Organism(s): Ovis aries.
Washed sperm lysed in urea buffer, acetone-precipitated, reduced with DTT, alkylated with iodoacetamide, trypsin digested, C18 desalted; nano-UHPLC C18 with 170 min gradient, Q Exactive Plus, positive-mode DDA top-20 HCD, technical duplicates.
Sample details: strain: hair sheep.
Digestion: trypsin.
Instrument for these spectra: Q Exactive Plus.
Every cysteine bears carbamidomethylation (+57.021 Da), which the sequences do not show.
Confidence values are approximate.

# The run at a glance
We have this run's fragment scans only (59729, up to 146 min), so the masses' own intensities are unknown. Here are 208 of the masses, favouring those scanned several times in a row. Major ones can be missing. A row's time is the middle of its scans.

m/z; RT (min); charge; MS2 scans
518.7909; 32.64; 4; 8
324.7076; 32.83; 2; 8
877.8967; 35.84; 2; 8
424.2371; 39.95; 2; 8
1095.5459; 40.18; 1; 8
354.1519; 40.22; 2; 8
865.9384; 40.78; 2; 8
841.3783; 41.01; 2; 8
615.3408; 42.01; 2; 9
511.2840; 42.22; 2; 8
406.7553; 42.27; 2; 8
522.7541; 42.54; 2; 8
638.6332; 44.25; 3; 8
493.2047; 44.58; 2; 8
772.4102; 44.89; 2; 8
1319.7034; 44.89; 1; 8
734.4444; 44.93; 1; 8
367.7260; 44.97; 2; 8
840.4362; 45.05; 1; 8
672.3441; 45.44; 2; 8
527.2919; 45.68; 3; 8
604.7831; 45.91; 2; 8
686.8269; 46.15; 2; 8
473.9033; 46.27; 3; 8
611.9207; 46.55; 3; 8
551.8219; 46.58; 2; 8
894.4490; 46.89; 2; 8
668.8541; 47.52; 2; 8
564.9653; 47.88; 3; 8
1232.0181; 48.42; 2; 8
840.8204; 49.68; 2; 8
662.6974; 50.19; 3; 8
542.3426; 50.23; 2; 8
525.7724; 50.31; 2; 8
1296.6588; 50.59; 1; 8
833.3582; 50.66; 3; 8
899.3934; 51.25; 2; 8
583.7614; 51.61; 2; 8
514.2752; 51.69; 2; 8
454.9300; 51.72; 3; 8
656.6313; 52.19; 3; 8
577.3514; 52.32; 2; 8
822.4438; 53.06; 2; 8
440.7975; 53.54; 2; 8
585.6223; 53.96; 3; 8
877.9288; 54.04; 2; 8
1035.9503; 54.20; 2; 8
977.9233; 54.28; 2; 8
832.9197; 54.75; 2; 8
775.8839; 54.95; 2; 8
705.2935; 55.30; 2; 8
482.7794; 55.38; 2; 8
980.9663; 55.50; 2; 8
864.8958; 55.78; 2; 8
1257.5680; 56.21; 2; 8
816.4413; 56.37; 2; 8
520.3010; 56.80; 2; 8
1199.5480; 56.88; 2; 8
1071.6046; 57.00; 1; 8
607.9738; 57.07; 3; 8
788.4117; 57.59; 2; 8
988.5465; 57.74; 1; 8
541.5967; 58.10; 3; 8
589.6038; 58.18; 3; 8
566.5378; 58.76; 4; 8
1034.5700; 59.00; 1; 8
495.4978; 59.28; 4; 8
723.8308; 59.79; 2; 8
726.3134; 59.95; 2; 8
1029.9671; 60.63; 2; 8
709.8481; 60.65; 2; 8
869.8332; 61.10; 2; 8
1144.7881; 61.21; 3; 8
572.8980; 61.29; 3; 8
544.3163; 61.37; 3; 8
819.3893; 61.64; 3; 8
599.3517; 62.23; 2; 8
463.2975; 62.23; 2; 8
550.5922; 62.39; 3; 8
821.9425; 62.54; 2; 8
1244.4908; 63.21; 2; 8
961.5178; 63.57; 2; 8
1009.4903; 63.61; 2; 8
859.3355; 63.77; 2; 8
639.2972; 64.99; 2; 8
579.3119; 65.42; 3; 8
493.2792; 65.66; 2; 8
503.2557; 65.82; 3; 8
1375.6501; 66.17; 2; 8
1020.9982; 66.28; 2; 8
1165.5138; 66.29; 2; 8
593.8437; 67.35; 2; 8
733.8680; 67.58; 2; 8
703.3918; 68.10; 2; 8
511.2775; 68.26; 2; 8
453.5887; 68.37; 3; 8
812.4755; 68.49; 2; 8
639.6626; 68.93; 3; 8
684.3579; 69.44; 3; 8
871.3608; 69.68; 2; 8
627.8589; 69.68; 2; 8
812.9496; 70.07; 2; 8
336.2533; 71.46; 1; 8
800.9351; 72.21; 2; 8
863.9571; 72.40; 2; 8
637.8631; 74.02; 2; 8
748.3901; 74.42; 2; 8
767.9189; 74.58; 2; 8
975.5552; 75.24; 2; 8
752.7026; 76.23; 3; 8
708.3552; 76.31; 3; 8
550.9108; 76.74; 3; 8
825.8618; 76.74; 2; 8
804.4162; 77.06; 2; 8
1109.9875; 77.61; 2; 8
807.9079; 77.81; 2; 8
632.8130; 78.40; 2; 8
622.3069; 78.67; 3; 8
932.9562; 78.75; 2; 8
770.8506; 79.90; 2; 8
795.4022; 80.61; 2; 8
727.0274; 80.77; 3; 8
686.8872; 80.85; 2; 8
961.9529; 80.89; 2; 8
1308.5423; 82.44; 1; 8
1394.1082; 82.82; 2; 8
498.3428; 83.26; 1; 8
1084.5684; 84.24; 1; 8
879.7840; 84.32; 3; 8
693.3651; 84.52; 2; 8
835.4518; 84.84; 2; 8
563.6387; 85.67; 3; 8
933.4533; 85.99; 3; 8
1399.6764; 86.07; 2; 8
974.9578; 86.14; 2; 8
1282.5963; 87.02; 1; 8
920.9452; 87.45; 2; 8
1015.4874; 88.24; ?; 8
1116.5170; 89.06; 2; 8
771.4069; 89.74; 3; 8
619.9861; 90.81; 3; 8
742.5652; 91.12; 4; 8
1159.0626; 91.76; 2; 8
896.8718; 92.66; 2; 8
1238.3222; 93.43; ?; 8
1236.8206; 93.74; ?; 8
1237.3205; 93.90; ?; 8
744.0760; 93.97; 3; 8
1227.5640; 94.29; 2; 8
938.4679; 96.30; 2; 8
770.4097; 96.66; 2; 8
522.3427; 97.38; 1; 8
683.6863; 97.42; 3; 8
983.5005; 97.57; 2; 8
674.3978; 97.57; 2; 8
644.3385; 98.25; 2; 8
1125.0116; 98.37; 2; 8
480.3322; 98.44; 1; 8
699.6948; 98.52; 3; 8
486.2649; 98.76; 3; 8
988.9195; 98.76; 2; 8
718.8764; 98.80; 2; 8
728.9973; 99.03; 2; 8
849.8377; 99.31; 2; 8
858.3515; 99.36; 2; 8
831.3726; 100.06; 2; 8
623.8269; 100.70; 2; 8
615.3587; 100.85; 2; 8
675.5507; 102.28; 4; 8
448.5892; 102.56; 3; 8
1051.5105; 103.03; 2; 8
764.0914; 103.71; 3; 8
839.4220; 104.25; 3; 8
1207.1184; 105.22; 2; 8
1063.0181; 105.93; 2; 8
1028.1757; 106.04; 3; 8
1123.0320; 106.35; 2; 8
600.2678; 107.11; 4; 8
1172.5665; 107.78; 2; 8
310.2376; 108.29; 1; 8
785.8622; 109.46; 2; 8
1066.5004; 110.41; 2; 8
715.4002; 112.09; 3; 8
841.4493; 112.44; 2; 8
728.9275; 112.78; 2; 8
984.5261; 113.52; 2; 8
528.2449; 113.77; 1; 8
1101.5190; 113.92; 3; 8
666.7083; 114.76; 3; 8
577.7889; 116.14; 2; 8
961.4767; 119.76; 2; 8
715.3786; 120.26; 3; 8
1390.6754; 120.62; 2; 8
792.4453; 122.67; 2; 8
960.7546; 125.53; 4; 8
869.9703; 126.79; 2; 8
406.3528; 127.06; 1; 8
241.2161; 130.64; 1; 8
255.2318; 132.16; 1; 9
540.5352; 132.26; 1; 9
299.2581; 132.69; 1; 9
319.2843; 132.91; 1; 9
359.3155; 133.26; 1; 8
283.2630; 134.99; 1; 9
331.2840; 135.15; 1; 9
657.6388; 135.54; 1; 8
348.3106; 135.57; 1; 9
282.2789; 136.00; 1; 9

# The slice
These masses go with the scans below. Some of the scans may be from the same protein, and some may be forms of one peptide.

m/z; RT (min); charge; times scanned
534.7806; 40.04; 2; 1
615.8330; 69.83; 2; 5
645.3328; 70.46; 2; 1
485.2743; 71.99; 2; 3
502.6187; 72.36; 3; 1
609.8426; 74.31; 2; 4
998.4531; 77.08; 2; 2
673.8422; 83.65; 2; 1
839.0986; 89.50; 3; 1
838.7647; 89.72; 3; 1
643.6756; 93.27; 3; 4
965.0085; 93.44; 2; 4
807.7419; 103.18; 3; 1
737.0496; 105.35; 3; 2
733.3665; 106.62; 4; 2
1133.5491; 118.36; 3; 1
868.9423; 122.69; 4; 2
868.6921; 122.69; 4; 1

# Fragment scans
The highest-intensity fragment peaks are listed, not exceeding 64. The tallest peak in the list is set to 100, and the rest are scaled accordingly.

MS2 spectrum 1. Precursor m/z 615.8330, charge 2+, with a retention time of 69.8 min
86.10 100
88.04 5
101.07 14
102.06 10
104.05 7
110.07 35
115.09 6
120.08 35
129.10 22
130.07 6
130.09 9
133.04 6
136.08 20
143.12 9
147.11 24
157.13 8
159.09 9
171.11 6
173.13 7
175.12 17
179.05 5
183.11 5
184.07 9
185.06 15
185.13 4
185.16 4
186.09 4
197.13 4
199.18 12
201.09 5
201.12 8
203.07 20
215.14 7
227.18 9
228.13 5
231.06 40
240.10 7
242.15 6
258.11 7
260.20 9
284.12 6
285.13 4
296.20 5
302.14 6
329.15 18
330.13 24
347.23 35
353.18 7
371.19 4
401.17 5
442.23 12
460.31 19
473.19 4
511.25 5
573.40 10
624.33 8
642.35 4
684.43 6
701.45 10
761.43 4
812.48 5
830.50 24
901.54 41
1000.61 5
Assignments:
147.11	y1
260.20	y2
347.23	y3
460.31	y4
573.40	y5
701.45	y6
830.50	y7
901.54	y8
1000.61	y9
231.06	b2
330.13	b3
401.17	b4
129.10	y1-18
130.09	y1-17
684.43	y6-17
812.48	y7-18
88.04	a1
203.07	a2
302.14	a3
143.12	internal-VA-28
171.11	internal-VA
173.13	internal-LS-28
183.11	internal-LS-18
199.18	internal-LL-28
201.09	internal-AE
201.12	internal-LS
227.18	internal-LL
240.10	internal-EQ-18
242.15	internal-QL
258.11	internal-EQ
329.15	internal-AEQ
353.18	internal-EQL-18
371.19	internal-EQL
442.23	internal-AEQL
86.10	imm L/I
101.07	imm Q
102.06	imm E
Best hit: DDVAEQLLSLK
How sure: very high
Not ruled out: none found
Source protein: Maestro heat-like repeat-containing protein family member 1 (JEQ12_019127, A0A836A336)

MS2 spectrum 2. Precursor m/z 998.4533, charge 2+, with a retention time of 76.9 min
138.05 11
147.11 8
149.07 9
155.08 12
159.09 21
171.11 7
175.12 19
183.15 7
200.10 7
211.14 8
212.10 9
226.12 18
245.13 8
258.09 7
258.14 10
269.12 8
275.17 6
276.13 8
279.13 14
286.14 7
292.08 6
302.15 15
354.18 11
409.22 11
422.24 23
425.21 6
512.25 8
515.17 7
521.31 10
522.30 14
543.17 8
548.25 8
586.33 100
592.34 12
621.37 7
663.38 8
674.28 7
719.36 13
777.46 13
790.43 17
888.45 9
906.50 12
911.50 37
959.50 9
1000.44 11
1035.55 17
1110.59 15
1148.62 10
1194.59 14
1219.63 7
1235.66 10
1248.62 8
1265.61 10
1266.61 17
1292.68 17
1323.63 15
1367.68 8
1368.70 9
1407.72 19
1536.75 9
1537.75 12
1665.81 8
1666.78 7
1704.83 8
Assignments:
147.11	y1
275.17	y2
422.24	y3
521.31	y4
592.34	y5
663.38	y6
1194.59	y10
1323.63	y11
1704.83	y15
292.08	b2
258.14	y2-17
543.17	b5-17
Best hit: MCGPNLECEELAAVFQK
How sure: very high
Not ruled out: none found
Source protein: Maestro heat-like repeat-containing protein family member 1 (JEQ12_019127, A0A836A336)

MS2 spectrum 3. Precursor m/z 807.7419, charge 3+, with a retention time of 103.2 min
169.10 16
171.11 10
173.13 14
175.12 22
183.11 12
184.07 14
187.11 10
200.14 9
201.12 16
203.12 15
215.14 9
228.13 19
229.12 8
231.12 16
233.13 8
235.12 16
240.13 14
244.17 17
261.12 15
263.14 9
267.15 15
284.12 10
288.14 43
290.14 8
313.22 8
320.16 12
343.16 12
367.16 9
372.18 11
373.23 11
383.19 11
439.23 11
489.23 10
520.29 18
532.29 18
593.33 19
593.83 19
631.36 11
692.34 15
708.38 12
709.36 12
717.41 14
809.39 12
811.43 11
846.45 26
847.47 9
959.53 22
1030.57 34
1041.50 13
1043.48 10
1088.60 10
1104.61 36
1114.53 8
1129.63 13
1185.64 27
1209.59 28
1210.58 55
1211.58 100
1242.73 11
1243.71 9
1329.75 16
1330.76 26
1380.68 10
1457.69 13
Assignments:
175.12	y1
717.41	y7
846.45	y8
959.53	y9
1030.57	y10
1129.63	y11
1242.73	y12
1329.75	y13
171.11	b2
228.13	b3
200.14	a3
1330.76	y13 isotope
Best hit: IGGLDDGDDPHSLVALEAMVGLAR
How sure: high
Not ruled out: none found
Source protein: Maestro heat-like repeat-containing protein family member 1 (JEQ12_019127, A0A836A336)

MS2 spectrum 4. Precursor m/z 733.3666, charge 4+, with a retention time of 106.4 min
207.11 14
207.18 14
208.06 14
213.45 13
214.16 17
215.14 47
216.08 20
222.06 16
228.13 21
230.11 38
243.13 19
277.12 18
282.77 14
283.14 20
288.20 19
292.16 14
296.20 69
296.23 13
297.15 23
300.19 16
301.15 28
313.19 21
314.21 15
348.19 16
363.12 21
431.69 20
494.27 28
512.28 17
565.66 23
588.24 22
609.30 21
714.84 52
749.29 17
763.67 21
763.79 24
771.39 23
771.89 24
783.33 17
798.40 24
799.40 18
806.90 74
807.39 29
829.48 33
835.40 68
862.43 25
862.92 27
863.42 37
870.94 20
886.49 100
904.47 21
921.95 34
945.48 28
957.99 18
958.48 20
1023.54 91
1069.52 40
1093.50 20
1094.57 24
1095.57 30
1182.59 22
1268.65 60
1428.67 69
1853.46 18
Assignments:
288.20	y2
886.49	y8
1023.54	y9
512.28	y9^2+
1094.57	y10
1268.65	y12
1428.67	y13
714.84	y13^2+
771.39	y14^2+
806.90	y15^2+
314.21	b3
1093.50	y20-18^2+
296.20	b3-18
228.13	internal-VQ
230.11	internal-TQ
283.14	internal-ATQ-18
300.19	internal-SLV
301.15	internal-ATQ
313.19	internal-QAI
363.12	internal-CMA
771.89	y14^2+ isotope
1095.57	y10 isotope
Best hit: LSLVQSVCMATQAICSSAHGGSFHLLR
How sure: high
Not ruled out: none found
Source protein: Maestro heat-like repeat-containing protein family member 1 (JEQ12_019127, A0A836A336)

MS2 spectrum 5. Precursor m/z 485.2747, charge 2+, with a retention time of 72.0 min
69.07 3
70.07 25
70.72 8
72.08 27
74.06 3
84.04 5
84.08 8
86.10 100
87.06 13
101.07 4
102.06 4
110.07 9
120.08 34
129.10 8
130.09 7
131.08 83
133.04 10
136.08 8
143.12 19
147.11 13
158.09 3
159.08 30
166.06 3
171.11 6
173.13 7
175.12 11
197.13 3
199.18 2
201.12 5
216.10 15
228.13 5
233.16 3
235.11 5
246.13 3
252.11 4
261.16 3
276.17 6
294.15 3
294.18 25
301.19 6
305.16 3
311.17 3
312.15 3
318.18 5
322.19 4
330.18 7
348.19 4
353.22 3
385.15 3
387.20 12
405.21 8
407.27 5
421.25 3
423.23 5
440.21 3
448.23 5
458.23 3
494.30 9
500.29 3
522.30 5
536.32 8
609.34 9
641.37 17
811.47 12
Assignments:
147.11	y1
294.18	y2
407.27	y3
494.30	y4
641.37	y5
811.47	y7
159.08	b2
216.10	b3
129.10	y1-18
130.09	y1-17
276.17	y2-18
311.17	b4-18
131.08	a2
143.12	internal-GI-28
171.11	internal-GI
173.13	internal-SI-28
201.12	internal-SI
233.16	internal-IF-28
235.11	internal-FS
261.16	internal-IF
318.18	internal-GIF
330.18	internal-IFS-18
348.19	internal-IFS
405.21	internal-GIFS
84.08	imm K-17
86.10	imm L/I
120.08	imm F
Best hit: SAGIFSIFK
How sure: very high
Not ruled out: none found
Source protein: Maestro heat-like repeat-containing protein family member 1 (JEQ12_019127, A0A836A336)

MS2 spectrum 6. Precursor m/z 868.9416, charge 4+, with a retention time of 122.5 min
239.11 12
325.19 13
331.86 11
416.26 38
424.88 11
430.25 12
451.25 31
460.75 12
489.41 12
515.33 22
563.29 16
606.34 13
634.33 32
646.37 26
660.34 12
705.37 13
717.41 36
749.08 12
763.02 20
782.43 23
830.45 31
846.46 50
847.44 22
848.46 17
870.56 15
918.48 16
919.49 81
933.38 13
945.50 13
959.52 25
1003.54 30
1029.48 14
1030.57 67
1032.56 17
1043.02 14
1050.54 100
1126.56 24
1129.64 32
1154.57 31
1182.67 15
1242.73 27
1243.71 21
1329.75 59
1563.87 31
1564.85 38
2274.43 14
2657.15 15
Assignments:
416.26	y4
515.33	y5
646.37	y6
717.41	y7
846.46	y8
959.52	y9
1030.57	y10
1129.64	y11
1242.73	y12
1329.75	y13
1563.87	y15
782.43	y15^2+
1154.57	y23^2+
239.11	b2
634.33	b6
848.46	b8
919.49	b9
1050.54	b10
830.45	b8-18
451.25	b9-18^2+
Best hit: THGPQLLTAMIGGLDDGDDPHSLVALEAMVGLAR isolated at M+2
How sure: very high
Not ruled out: none found
Source protein: Maestro heat-like repeat-containing protein family member 1 (JEQ12_019127, A0A836A336)

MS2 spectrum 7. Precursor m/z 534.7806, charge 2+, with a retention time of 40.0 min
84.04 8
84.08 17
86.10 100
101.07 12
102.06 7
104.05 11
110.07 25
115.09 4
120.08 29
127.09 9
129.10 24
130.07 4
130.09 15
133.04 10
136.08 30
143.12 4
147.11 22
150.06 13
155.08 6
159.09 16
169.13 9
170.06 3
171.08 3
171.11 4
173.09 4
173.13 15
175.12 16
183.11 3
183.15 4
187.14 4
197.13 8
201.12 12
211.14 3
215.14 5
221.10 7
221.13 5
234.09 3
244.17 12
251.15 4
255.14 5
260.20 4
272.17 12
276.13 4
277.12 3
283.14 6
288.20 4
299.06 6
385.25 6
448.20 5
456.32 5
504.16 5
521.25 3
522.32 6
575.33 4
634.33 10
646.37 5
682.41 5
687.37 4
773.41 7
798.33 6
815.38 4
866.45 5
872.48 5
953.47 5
Assignments:
150.06	y1
221.10	y2
773.41	y7
521.25	b5
634.33	b6
84.04	imm Q-17
86.10	imm L/I
101.07	imm Q
104.05	imm M
110.07	imm H
Best hit: THGPQLLTAM
How sure: low
Not ruled out: none found
Source protein: Maestro heat-like repeat-containing protein family member 1 (JEQ12_019127, A0A836A336), if the peptide is right

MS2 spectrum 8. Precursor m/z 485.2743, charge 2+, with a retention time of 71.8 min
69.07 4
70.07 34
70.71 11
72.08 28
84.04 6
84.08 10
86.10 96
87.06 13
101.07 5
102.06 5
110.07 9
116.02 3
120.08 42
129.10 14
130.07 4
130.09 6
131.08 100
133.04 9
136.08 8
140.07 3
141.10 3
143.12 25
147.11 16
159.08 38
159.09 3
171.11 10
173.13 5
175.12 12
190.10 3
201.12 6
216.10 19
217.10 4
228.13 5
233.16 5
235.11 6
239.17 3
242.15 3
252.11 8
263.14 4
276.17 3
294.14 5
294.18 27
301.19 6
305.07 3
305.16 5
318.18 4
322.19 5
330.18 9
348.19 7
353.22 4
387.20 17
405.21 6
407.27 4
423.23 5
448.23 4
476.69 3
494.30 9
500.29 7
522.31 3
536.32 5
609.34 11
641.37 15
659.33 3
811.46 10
The same precursor as scan 5 and at about the same time. Recurring here: scan 5's b2, b3, y1, y2, y3, y4, y5 and y7.
Assignments:
147.11	y1
294.18	y2
407.27	y3
494.30	y4
641.37	y5
811.46	y7
159.08	b2
216.10	b3
129.10	y1-18
130.09	y1-17
276.17	y2-18
131.08	a2
143.12	internal-GI-28
171.11	internal-GI
173.13	internal-SI-28
201.12	internal-SI
217.10	internal-FS-18
235.11	internal-FS
242.15	internal-AGI
318.18	internal-GIF
330.18	internal-IFS-18
348.19	internal-IFS
405.21	internal-GIFS
84.08	imm K-17
86.10	imm L/I
120.08	imm F
Best hit: SAGIFSIFK
How sure: very high
Not ruled out: none found
Source protein: Maestro heat-like repeat-containing protein family member 1 (JEQ12_019127, A0A836A336)

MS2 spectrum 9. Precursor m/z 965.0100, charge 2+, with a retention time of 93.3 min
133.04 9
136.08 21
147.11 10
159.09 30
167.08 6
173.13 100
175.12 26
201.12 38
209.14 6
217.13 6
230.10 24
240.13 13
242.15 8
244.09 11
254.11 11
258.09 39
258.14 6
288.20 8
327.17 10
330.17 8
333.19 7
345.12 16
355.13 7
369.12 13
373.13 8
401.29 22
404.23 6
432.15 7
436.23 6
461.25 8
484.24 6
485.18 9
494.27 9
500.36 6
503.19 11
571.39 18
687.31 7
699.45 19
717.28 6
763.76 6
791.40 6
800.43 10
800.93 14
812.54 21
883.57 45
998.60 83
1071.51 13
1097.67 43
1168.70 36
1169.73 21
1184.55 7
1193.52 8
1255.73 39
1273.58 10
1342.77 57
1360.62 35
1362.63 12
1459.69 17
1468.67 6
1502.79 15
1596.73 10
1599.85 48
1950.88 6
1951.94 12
Assignments:
175.12	y1
288.20	y2
401.29	y3
500.36	y4
571.39	y5
699.45	y6
812.54	y7
883.57	y8
998.60	y9
1097.67	y10
1168.70	y11
1255.73	y12
1342.77	y13
1502.79	y14
1599.85	y15
800.43	y15^2+
201.12	b2
330.17	b3
173.13	a2
230.10	internal-PC-28
240.13	internal-SAV-18
242.15	internal-LQ
258.09	internal-PC
258.14	internal-SAV
345.12	internal-PCS
432.15	internal-PCSS
503.19	internal-PCSSA
133.04	imm C(cam)
800.93	y15^2+ isotope
Best hit: SLEPCSSAVDALQAVLIR
How sure: very high
Not ruled out: none found
Source protein: Maestro heat-like repeat-containing protein family member 1 (JEQ12_019127, A0A836A336)

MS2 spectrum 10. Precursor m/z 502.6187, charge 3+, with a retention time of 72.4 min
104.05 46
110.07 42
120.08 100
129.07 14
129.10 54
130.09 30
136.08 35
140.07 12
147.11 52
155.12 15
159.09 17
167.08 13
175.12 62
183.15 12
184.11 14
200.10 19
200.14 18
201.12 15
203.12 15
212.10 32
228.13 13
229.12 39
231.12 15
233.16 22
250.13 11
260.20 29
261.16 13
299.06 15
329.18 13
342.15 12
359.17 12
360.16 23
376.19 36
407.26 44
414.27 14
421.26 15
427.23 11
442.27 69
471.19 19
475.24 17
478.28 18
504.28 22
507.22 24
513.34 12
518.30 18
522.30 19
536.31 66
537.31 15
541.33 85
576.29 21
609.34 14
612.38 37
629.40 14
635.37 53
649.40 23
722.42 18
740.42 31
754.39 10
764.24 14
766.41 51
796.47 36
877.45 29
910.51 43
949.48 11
Assignments:
147.11	y1
260.20	y2
407.26	y3
536.31	y4
635.37	y5
766.41	y6
200.14	b2
329.18	b3
442.27	b4
541.33	b5
612.38	b6
740.42	b7
129.10	y1-18
130.09	y1-17
518.30	y4-18
877.45	y7-17
722.42	b7-18
427.23	b8-18^2+
414.27	a4
513.34	a5
200.10	internal-AQ
201.12	internal-VE-28
203.12	internal-MV-28
229.12	internal-VE
231.12	internal-MV
233.16	internal-FI-28
261.16	internal-FI
342.15	internal-MVE-18
359.17	internal-QMV
360.16	internal-MVE
376.19	internal-VEF
507.22	internal-MVEF
104.05	imm M
120.08	imm F
Best hit: KAELVAQMVEFIK
How sure: very high
Not ruled out: none found
Source protein: Maestro heat-like repeat-containing protein family member 1 (JEQ12_019127, A0A836A336)

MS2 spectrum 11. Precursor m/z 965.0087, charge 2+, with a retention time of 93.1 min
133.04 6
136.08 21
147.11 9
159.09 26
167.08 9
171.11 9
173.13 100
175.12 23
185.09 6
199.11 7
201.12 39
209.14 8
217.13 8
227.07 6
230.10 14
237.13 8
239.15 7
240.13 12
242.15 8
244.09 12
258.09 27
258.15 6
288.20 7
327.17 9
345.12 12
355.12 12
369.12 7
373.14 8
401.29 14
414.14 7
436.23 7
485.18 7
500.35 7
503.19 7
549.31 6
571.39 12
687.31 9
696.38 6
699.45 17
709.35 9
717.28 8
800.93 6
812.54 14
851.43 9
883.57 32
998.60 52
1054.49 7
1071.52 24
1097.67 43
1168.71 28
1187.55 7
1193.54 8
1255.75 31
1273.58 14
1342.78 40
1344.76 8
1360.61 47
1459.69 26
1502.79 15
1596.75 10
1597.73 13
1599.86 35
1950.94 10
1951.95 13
The same precursor as scan 9 and at about the same time. The peaks in common include scan 9's y8, y9, y10, y11, y12, y13, y14 and y15.
Assignments:
175.12	y1
288.20	y2
401.29	y3
500.35	y4
571.39	y5
699.45	y6
812.54	y7
883.57	y8
998.60	y9
1097.67	y10
1168.71	y11
1255.75	y12
1342.78	y13
1502.79	y14
1599.86	y15
201.12	b2
173.13	a2
171.11	internal-AV
230.10	internal-PC-28
240.13	internal-SAV-18
242.15	internal-LQ
258.09	internal-PC
258.15	internal-SAV
345.12	internal-PCS
503.19	internal-PCSSA
133.04	imm C(cam)
Best hit: SLEPCSSAVDALQAVLIR
How sure: very high
Not ruled out: none found
Source protein: Maestro heat-like repeat-containing protein family member 1 (JEQ12_019127, A0A836A336)

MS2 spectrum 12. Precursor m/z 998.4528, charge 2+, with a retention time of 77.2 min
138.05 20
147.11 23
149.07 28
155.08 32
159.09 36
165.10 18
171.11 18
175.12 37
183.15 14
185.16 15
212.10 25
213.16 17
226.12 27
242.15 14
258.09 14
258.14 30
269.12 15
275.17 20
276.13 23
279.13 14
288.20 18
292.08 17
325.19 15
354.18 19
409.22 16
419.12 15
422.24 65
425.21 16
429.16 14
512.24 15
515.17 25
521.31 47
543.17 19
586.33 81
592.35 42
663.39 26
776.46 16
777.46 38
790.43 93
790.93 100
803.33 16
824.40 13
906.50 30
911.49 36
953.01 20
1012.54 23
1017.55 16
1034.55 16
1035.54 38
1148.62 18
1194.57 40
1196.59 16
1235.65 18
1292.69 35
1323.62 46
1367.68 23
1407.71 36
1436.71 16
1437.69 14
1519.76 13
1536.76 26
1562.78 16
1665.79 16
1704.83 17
The same precursor as scan 2 and at about the same time. Shared peaks include that scan's y2, y3, y4, y5, y6, y10, y11 and y15.
Assignments:
147.11	y1
275.17	y2
422.24	y3
521.31	y4
592.35	y5
663.39	y6
776.46	y7
1034.55	y9
1194.57	y10
1323.62	y11
1436.71	y12
824.40	y14^2+
1704.83	y15
292.08	b2
258.14	y2-17
543.17	b5-17
242.15	internal-AAV
269.12	internal-GPN
325.19	internal-PNL
419.12	internal-ECE
429.16	internal-CGPN
Best hit: MCGPNLECEELAAVFQK
How sure: very high
Not ruled out: none found
Source protein: Maestro heat-like repeat-containing protein family member 1 (JEQ12_019127, A0A836A336)

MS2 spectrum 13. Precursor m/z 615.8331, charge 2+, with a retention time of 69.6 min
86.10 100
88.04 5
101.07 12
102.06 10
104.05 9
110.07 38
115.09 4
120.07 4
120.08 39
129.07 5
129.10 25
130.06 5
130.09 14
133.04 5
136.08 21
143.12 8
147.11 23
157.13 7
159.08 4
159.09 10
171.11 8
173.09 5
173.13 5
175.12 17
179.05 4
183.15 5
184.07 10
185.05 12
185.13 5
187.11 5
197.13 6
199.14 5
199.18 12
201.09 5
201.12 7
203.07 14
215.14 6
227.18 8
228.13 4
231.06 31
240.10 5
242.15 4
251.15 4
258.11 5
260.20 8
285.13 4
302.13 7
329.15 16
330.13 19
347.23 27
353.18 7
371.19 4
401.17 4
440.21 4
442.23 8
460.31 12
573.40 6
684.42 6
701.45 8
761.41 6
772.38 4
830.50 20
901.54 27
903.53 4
Same precursor as scan 1 and at about the same time. Shared peaks include scan 1's y1, y2, y3, y4, y5, y6, y7 and y8.
Assignments:
147.11	y1
260.20	y2
347.23	y3
460.31	y4
573.40	y5
701.45	y6
830.50	y7
901.54	y8
231.06	b2
330.13	b3
401.17	b4
129.10	y1-18
130.09	y1-17
684.42	y6-17
88.04	a1
203.07	a2
302.13	a3
143.12	internal-VA-28
171.11	internal-VA
173.09	internal-AE-28
173.13	internal-LS-28
199.18	internal-LL-28
201.09	internal-AE
201.12	internal-LS
227.18	internal-LL
240.10	internal-EQ-18
242.15	internal-QL
258.11	internal-EQ
329.15	internal-AEQ
353.18	internal-EQL-18
371.19	internal-EQL
442.23	internal-AEQL
86.10	imm L/I
101.07	imm Q
102.06	imm E
Best hit: DDVAEQLLSLK
How sure: very high
Not ruled out: none found
Source protein: Maestro heat-like repeat-containing protein family member 1 (JEQ12_019127, A0A836A336)

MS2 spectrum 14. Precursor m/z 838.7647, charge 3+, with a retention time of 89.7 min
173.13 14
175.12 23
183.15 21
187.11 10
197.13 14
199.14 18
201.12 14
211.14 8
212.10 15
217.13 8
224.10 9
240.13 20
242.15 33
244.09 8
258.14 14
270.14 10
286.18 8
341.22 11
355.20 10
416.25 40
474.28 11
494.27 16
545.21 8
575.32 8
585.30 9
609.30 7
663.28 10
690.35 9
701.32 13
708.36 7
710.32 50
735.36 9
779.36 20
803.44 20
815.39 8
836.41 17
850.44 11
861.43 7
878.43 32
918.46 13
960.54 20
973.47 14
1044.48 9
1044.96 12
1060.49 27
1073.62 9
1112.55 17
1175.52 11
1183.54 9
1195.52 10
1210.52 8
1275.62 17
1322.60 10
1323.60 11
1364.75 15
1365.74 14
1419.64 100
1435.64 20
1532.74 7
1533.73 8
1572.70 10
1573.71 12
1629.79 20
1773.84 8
Assignments:
175.12	y1
474.28	y3
575.32	y4
735.36	y5
836.41	y6
973.47	y7
1060.49	y8
1175.52	y9
1322.60	y10
1419.64	y11
710.32	y11^2+
1532.74	y12
1629.79	y13
815.39	y13^2+
1773.84	y15
242.15	b3
341.22	b4
701.32	y11-18^2+
878.43	y15-18^2+
173.13	internal-SL-28
183.15	internal-PL-28
187.11	internal-VS
199.14	internal-VV
201.12	internal-SL
211.14	internal-PL
240.13	internal-LGS-18
258.14	internal-LGS
286.18	internal-VVS
355.20	internal-LGSP
1323.60	y10 isotope
Best hit: AAVVSSLLGSPLPFDSHTCTLWR
How sure: very high
Not ruled out: none found
Source protein: Maestro heat-like repeat-containing protein family member 1 (JEQ12_019127, A0A836A336)

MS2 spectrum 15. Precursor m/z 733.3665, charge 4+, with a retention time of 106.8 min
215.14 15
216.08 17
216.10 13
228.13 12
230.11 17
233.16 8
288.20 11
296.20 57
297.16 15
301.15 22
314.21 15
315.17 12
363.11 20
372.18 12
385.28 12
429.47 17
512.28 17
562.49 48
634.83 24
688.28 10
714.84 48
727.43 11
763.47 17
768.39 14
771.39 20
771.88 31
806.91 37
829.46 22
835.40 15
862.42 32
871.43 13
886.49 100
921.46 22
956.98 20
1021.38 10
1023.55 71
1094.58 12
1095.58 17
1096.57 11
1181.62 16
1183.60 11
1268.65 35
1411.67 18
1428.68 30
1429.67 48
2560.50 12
The same precursor as scan 4 and at about the same time. The peaks in common include scan 4's y9, y9^2+, y10, y12, y13, y13^2+, y14^2+ and y15^2+.
Assignments:
288.20	y2
829.46	y7
886.49	y8
1023.55	y9
512.28	y9^2+
1094.58	y10
1181.62	y11
1268.65	y12
634.83	y12^2+
1428.68	y13
714.84	y13^2+
771.39	y14^2+
806.91	y15^2+
921.46	y17^2+
956.98	y18^2+
314.21	b3
727.43	b7
1411.67	y13-17
862.42	y16-17^2+
296.20	b3-18
216.10	internal-QS
228.13	internal-VQ
230.11	internal-TQ
297.16	internal-VQS-18
301.15	internal-ATQ
315.17	internal-VQS
363.11	internal-CMA
Best hit: LSLVQSVCMATQAICSSAHGGSFHLLR
How sure: very high
Not ruled out: none found
Source protein: Maestro heat-like repeat-containing protein family member 1 (JEQ12_019127, A0A836A336)

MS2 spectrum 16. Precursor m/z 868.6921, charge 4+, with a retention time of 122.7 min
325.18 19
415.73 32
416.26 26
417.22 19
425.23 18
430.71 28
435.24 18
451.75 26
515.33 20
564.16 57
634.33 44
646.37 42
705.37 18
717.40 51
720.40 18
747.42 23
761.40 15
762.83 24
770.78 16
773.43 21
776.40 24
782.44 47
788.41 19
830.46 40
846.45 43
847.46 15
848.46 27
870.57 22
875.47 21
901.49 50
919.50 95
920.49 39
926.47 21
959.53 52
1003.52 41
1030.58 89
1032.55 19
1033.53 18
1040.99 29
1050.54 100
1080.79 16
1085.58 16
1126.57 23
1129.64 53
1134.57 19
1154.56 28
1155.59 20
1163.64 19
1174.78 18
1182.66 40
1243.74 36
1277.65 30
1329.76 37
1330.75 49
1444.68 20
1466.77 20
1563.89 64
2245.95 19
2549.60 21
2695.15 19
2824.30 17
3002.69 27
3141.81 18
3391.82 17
Assignments:
416.26	y4
515.33	y5
646.37	y6
717.40	y7
846.45	y8
959.53	y9
1030.58	y10
1129.64	y11
1329.76	y13
1563.89	y15
782.44	y15^2+
1040.99	y20^2+
1154.56	y23^2+
634.33	b6
747.42	b7
848.46	b8
919.50	b9
1050.54	b10
1163.64	b11
1277.65	b13
773.43	y15-18^2+
1466.77	y29-18^2+
830.46	b8-18
415.73	b8-18^2+
901.49	b9-18
451.75	b9-17^2+
1032.55	b10-18
1033.53	b10-17
417.22	internal-LTAM
435.24	internal-PHSL
1330.75	y13 isotope
Best hit: THGPQLLTAMIGGLDDGDDPHSLVALEAMVGLAR isolated at M+1
How sure: very high
Not ruled out: none found
Source protein: Maestro heat-like repeat-containing protein family member 1 (JEQ12_019127, A0A836A336)

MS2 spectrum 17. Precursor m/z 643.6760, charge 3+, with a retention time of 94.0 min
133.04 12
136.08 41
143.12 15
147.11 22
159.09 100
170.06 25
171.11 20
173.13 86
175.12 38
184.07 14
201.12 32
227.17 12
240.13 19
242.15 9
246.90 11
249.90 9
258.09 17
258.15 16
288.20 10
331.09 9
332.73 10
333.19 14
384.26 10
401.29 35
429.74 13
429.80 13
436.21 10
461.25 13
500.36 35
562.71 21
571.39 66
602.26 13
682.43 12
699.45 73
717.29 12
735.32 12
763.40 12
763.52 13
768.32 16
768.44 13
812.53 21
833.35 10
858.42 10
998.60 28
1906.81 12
The same neutral mass as scan 9, at another charge. The peaks in common include scan 9's y1, y2, y3, y4, y5, y6, y7 and y9.
Assignments:
175.12	y1
288.20	y2
401.29	y3
500.36	y4
571.39	y5
699.45	y6
812.53	y7
998.60	y9
201.12	b2
384.26	y3-17
682.43	y6-17
173.13	a2
143.12	internal-AV-28
171.11	internal-AV
227.17	internal-LI
240.13	internal-SAV-18
258.09	internal-PC
258.15	internal-SAV
602.26	internal-PCSSAV
133.04	imm C(cam)
Best hit: SLEPCSSAVDALQAVLIR
How sure: very high
Not ruled out: none found
Source protein: Maestro heat-like repeat-containing protein family member 1 (JEQ12_019127, A0A836A336)

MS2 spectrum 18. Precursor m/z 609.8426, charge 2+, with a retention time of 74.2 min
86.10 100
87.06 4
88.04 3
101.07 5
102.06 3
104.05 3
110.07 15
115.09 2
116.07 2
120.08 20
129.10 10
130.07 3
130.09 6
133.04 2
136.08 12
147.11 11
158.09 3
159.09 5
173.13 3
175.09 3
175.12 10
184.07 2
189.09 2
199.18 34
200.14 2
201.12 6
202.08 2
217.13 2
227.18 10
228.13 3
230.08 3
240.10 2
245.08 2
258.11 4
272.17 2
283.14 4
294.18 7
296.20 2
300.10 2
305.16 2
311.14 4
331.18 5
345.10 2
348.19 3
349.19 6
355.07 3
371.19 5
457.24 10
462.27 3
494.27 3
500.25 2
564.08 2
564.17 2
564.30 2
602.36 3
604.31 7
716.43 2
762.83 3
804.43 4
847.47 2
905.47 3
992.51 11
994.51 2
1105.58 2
Assignments:
147.11	y1
294.18	y2
457.24	y3
604.31	y4
804.43	y6
905.47	y7
992.51	y8
1105.58	y9
227.18	b2
129.10	y1-18
130.09	y1-17
296.20	b3-18
199.18	a2
173.13	internal-LS-28
189.09	internal-ST
201.12	internal-LS
283.14	internal-FY-28
311.14	internal-FY
348.19	internal-SLF
86.10	imm L/I
120.08	imm F
136.08	imm Y
Best hit: LLSTSLFYFK
How sure: very high
Not ruled out: none found
Source protein: Maestro heat-like repeat-containing protein family member 1 (JEQ12_019127, A0A836A336)

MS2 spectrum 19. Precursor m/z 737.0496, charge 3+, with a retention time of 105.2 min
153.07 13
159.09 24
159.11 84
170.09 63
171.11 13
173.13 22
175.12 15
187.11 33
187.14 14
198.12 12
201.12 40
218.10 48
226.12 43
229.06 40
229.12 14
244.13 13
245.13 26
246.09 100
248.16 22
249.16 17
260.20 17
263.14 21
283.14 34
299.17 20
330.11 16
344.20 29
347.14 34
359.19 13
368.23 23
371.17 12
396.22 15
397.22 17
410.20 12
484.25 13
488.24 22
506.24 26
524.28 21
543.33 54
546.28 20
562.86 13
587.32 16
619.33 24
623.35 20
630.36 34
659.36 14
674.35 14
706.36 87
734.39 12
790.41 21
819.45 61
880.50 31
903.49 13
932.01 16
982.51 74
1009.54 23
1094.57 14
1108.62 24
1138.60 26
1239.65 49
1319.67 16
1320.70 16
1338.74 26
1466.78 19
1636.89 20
Assignments:
260.20	y2
543.33	y4
630.36	y5
880.50	y7
1009.54	y8
1108.62	y9
1239.65	y10
1338.74	y11
1466.78	y12
1636.89	y14
246.09	b2
347.14	b3
1320.70	y11-18
229.06	b2-17
330.11	b3-17
218.10	a2
283.14	internal-PQG
299.17	internal-QGL
371.17	internal-SPW
396.22	internal-PQGL
397.22	internal-PWI
484.25	internal-LSPW
524.28	internal-PQGLQ
623.35	internal-PQGLQV
159.09	imm W
Best hit: NMTPQGLQVMVEHLSPWIK isolated at M+1
How sure: moderate
Not ruled out: NMTPQGLQ[Deamidated]VMVEHLSPWIK (very low)
Source protein: Maestro heat-like repeat-containing protein family member 1 (JEQ12_019127, A0A836A336)

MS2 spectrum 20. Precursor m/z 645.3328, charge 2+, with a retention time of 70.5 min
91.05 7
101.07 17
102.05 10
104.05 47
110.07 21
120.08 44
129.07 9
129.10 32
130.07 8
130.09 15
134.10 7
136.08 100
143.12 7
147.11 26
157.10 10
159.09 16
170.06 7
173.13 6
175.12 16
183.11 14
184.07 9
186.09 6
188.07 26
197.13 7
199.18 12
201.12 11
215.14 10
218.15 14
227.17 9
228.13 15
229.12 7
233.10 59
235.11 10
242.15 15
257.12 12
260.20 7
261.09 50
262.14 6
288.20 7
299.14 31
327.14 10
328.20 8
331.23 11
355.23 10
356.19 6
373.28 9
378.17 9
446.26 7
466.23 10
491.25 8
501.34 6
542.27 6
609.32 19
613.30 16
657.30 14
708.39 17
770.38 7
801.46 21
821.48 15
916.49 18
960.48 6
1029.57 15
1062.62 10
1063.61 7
Assignments:
147.11	y1
260.20	y2
373.28	y3
501.34	y4
801.46	y7
916.49	y8
1029.57	y9
261.09	b2
129.10	y1-18
130.09	y1-17
233.10	a2
355.23	internal-QLL
101.07	imm Q
102.05	imm E
104.05	imm M
159.09	imm W
Best hit: MELDGGWQLLK
How sure: very high
Not ruled out: none found
Source protein: Maestro heat-like repeat-containing protein family member 1 (JEQ12_019127, A0A836A336)
Looks chimeric with: GAVGALLVYDIAK, 2+, precursor 645.38. Ions: b2 129.07, y2 218.15, b3 228.13, y3 331.23, b5 356.19, y4 446.26, y5 609.32, y6 708.39, y7 821.48, y10 1062.62

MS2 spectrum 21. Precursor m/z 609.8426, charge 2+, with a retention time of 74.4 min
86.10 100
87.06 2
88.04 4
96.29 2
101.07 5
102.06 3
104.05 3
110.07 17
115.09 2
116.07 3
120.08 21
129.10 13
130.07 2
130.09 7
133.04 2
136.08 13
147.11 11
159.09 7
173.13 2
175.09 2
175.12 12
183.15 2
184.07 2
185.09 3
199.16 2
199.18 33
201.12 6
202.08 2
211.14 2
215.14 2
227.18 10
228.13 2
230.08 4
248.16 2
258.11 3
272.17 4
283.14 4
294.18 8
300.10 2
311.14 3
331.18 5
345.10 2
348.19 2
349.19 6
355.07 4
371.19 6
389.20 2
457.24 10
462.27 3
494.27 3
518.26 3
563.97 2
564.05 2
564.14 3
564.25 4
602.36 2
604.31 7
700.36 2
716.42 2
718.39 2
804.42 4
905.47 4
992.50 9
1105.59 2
Same precursor as scan 18 and at about the same time. Recurring here: that scan's y1, y2, y3, y4, y6, y7, y8 and y9.
Assignments:
147.11	y1
294.18	y2
457.24	y3
604.31	y4
804.42	y6
905.47	y7
992.50	y8
1105.59	y9
227.18	b2
129.10	y1-18
130.09	y1-17
199.18	a2
173.13	internal-LS-28
201.12	internal-LS
283.14	internal-FY-28
311.14	internal-FY
348.19	internal-SLF
389.20	internal-LSTS
86.10	imm L/I
120.08	imm F
136.08	imm Y
Best hit: LLSTSLFYFK
How sure: very high
Not ruled out: none found
Source protein: Maestro heat-like repeat-containing protein family member 1 (JEQ12_019127, A0A836A336)

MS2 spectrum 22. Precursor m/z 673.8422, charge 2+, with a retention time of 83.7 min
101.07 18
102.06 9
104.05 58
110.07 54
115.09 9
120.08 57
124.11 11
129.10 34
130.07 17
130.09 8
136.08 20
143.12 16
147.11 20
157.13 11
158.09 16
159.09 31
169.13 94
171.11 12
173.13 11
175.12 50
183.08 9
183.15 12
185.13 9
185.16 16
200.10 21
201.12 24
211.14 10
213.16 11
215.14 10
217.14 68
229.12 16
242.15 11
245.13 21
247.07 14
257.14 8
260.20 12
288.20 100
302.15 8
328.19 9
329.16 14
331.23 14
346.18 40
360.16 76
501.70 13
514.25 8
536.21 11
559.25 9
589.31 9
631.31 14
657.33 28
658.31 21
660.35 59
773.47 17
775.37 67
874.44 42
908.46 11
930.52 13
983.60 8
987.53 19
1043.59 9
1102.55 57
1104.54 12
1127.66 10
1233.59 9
Assignments:
175.12	y1
288.20	y2
589.31	y4
660.35	y5
775.37	y6
874.44	y7
987.53	y8
1102.55	y9
1233.59	y10
245.13	b2
360.16	b3
158.09	y1-17
217.14	a2
185.16	internal-LV-28
201.12	internal-DL-28
213.16	internal-LV
229.12	internal-DL
247.07	internal-MD
328.19	internal-DLV
104.05	imm M
159.09	imm W
Best hit: LMDLVDAWDLR
How sure: very high
Not ruled out: none found
Source protein: Maestro heat-like repeat-containing protein family member 1 (JEQ12_019127, A0A836A336)

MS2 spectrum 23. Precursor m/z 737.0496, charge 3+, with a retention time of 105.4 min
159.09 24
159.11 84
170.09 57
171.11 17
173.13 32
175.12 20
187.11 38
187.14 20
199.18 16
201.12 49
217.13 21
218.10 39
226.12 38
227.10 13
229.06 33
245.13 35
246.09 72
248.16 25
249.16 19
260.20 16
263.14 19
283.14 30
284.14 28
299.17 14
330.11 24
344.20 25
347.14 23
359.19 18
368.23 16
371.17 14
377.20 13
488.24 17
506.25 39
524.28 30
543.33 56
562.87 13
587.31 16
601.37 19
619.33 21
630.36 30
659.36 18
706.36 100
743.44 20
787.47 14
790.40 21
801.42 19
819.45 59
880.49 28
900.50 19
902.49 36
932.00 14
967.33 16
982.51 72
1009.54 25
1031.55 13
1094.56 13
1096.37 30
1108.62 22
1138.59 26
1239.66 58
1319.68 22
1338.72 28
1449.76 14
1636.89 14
Assignments:
260.20	y2
543.33	y4
630.36	y5
743.44	y6
880.49	y7
1009.54	y8
1108.62	y9
1239.66	y10
1338.72	y11
1636.89	y14
246.09	b2
347.14	b3
1449.76	y12-17
229.06	b2-17
330.11	b3-17
218.10	a2
283.14	internal-PQG
299.17	internal-QGL
371.17	internal-SPW
524.28	internal-PQGLQ
159.09	imm W
Best hit: NMTPQGLQVMVEHLSPWIK isolated at M+1
How sure: high
Not ruled out: none found
Source protein: Maestro heat-like repeat-containing protein family member 1 (JEQ12_019127, A0A836A336)

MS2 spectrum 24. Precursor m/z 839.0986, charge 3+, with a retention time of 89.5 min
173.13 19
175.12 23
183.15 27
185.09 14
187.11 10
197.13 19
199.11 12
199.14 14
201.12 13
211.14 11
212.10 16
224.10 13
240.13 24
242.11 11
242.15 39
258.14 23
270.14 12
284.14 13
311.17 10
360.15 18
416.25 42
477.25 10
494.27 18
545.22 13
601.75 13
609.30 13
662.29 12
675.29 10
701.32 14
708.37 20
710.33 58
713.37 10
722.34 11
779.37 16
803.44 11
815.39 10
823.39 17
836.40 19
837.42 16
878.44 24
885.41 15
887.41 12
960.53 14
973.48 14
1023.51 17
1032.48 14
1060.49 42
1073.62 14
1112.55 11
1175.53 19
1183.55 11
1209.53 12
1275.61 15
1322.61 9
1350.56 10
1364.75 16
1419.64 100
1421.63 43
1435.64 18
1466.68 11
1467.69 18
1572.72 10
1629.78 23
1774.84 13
Assignments:
175.12	y1
836.40	y6
973.48	y7
1060.49	y8
1175.53	y9
1322.61	y10
1419.64	y11
710.33	y11^2+
1629.78	y13
815.39	y13^2+
887.41	y15^2+
242.15	b3
701.32	y11-18^2+
224.10	internal-GSP-18
240.13	internal-LGS-18
242.11	internal-GSP
258.14	internal-LGS
360.15	internal-PFD
Best hit: AAVVSSLLGSPLPFDSHTCTLWR isolated at M+1
How sure: high
Not ruled out: none found
Source protein: Maestro heat-like repeat-containing protein family member 1 (JEQ12_019127, A0A836A336)

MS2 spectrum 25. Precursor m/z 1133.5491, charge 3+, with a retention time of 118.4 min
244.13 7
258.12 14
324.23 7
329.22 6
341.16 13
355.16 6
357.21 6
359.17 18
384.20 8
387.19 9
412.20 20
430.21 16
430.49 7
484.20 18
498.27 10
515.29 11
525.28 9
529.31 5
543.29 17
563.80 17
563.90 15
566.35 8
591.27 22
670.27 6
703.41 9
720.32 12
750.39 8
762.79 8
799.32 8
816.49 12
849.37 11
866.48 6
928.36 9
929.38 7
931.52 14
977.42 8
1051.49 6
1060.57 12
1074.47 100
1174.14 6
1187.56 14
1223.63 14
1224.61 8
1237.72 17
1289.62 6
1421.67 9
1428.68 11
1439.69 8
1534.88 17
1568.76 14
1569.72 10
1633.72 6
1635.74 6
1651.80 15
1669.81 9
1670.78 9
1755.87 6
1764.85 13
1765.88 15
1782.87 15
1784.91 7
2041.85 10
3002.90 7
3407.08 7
Assignments:
591.27	y4
720.32	y5
849.37	y6
977.42	y7
1074.47	y8
1187.56	y9
1633.72	y13
1428.68	y23^2+
258.12	b2
359.17	b3
430.21	b4
543.29	b5
387.19	y3-18
341.16	b3-18
412.20	b4-18
525.28	b5-18
244.13	internal-ATA
324.23	internal-IPL
355.16	internal-PQE
357.21	internal-ATAI
484.20	internal-PQEE
566.35	internal-PLLLE
703.41	internal-PLLLEH
799.32	internal-PQEEWE
Best hit: WATAIPLLLEHLDEYSEETLPQEEWEEK
How sure: high
Not ruled out: none found
Source protein: Maestro heat-like repeat-containing protein family member 1 (JEQ12_019127, A0A836A336)

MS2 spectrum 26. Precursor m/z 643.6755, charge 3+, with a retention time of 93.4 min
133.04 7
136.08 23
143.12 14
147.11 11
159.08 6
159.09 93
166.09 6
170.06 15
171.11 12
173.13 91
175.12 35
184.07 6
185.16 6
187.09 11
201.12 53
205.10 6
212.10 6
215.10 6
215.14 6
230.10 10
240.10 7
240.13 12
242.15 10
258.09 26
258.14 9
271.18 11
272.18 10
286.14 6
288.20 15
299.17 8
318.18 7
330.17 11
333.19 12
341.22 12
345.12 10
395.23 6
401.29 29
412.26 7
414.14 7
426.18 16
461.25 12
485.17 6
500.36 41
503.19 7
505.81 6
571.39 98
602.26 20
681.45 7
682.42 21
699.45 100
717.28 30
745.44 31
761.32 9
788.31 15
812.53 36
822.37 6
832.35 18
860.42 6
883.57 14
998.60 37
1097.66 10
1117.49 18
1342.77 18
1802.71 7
Same neutral mass as scan 9, at another charge and at about the same time. The peaks in common include that scan's y4, y5, y6, y7, y8, y9, y10 and y13.
Assignments:
175.12	y1
288.20	y2
401.29	y3
500.36	y4
571.39	y5
699.45	y6
812.53	y7
883.57	y8
998.60	y9
1097.66	y10
1342.77	y13
201.12	b2
330.17	b3
761.32	b7
832.35	b8
1117.49	b11
271.18	y2-17
682.42	y6-17
173.13	a2
143.12	internal-AV-28
171.11	internal-AV
215.10	internal-VD
230.10	internal-PC-28
240.13	internal-SAV-18
242.15	internal-LQ
258.09	internal-PC
258.14	internal-SAV
299.17	internal-QAV
345.12	internal-PCS
412.26	internal-LQAV
503.19	internal-PCSSA
602.26	internal-PCSSAV
133.04	imm C(cam)
Best hit: SLEPCSSAVDALQAVLIR
How sure: very high
Not ruled out: none found
Source protein: Maestro heat-like repeat-containing protein family member 1 (JEQ12_019127, A0A836A336)

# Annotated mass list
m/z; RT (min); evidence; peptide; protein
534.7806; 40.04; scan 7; THGPQLLTAM (uncertain); Maestro heat-like repeat-containing protein family member 1 (A0A836A336), if the peptide is right
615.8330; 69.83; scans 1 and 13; DDVAEQLLSLK; Maestro heat-like repeat-containing protein family member 1 (A0A836A336)
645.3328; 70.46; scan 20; MELDGGWQLLK; Maestro heat-like repeat-containing protein family member 1 (A0A836A336)
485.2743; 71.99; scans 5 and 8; SAGIFSIFK; Maestro heat-like repeat-containing protein family member 1 (A0A836A336)
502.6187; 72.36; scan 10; KAELVAQMVEFIK; Maestro heat-like repeat-containing protein family member 1 (A0A836A336)
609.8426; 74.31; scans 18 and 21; LLSTSLFYFK; Maestro heat-like repeat-containing protein family member 1 (A0A836A336)
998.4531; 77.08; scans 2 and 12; MCGPNLECEELAAVFQK; Maestro heat-like repeat-containing protein family member 1 (A0A836A336)
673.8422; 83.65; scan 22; LMDLVDAWDLR; Maestro heat-like repeat-containing protein family member 1 (A0A836A336)
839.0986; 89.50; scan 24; AAVVSSLLGSPLPFDSHTCTLWR isolated at M+1; Maestro heat-like repeat-containing protein family member 1 (A0A836A336)
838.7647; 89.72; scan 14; AAVVSSLLGSPLPFDSHTCTLWR; Maestro heat-like repeat-containing protein family member 1 (A0A836A336)
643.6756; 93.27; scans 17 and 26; SLEPCSSAVDALQAVLIR; Maestro heat-like repeat-containing protein family member 1 (A0A836A336)
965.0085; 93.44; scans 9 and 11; SLEPCSSAVDALQAVLIR; Maestro heat-like repeat-containing protein family member 1 (A0A836A336)
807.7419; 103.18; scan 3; IGGLDDGDDPHSLVALEAMVGLAR; Maestro heat-like repeat-containing protein family member 1 (A0A836A336)
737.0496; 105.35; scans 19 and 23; NMTPQGLQVMVEHLSPWIK isolated at M+1; Maestro heat-like repeat-containing protein family member 1 (A0A836A336)
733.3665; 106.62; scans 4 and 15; LSLVQSVCMATQAICSSAHGGSFHLLR; Maestro heat-like repeat-containing protein family member 1 (A0A836A336)
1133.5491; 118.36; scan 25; WATAIPLLLEHLDEYSEETLPQEEWEEK; Maestro heat-like repeat-containing protein family member 1 (A0A836A336)
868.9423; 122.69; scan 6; THGPQLLTAMIGGLDDGDDPHSLVALEAMVGLAR isolated at M+2; Maestro heat-like repeat-containing protein family member 1 (A0A836A336)
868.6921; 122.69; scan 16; THGPQLLTAMIGGLDDGDDPHSLVALEAMVGLAR isolated at M+1; Maestro heat-like repeat-containing protein family member 1 (A0A836A336)

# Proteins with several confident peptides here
- Scans 1, 2, 3, 4, 5, 6, 8, 9, 10, 11, 12, 13, 14, 15, 16, 17, 18, 19, 20, 21, 22, 23, 24, 25 and 26: 14 peptides of Maestro heat-like repeat-containing protein family member 1 (JEQ12_019127, A0A836A336). These scans cover residues 574-601, 713-721, 785-824, 930-948, 1029-1039, 1147-1169, 1278-1295, 1305-1315, 1419-1463, 1539-1555 and 1587-1596 of its 1660 residues. Scan 7 may belong here too.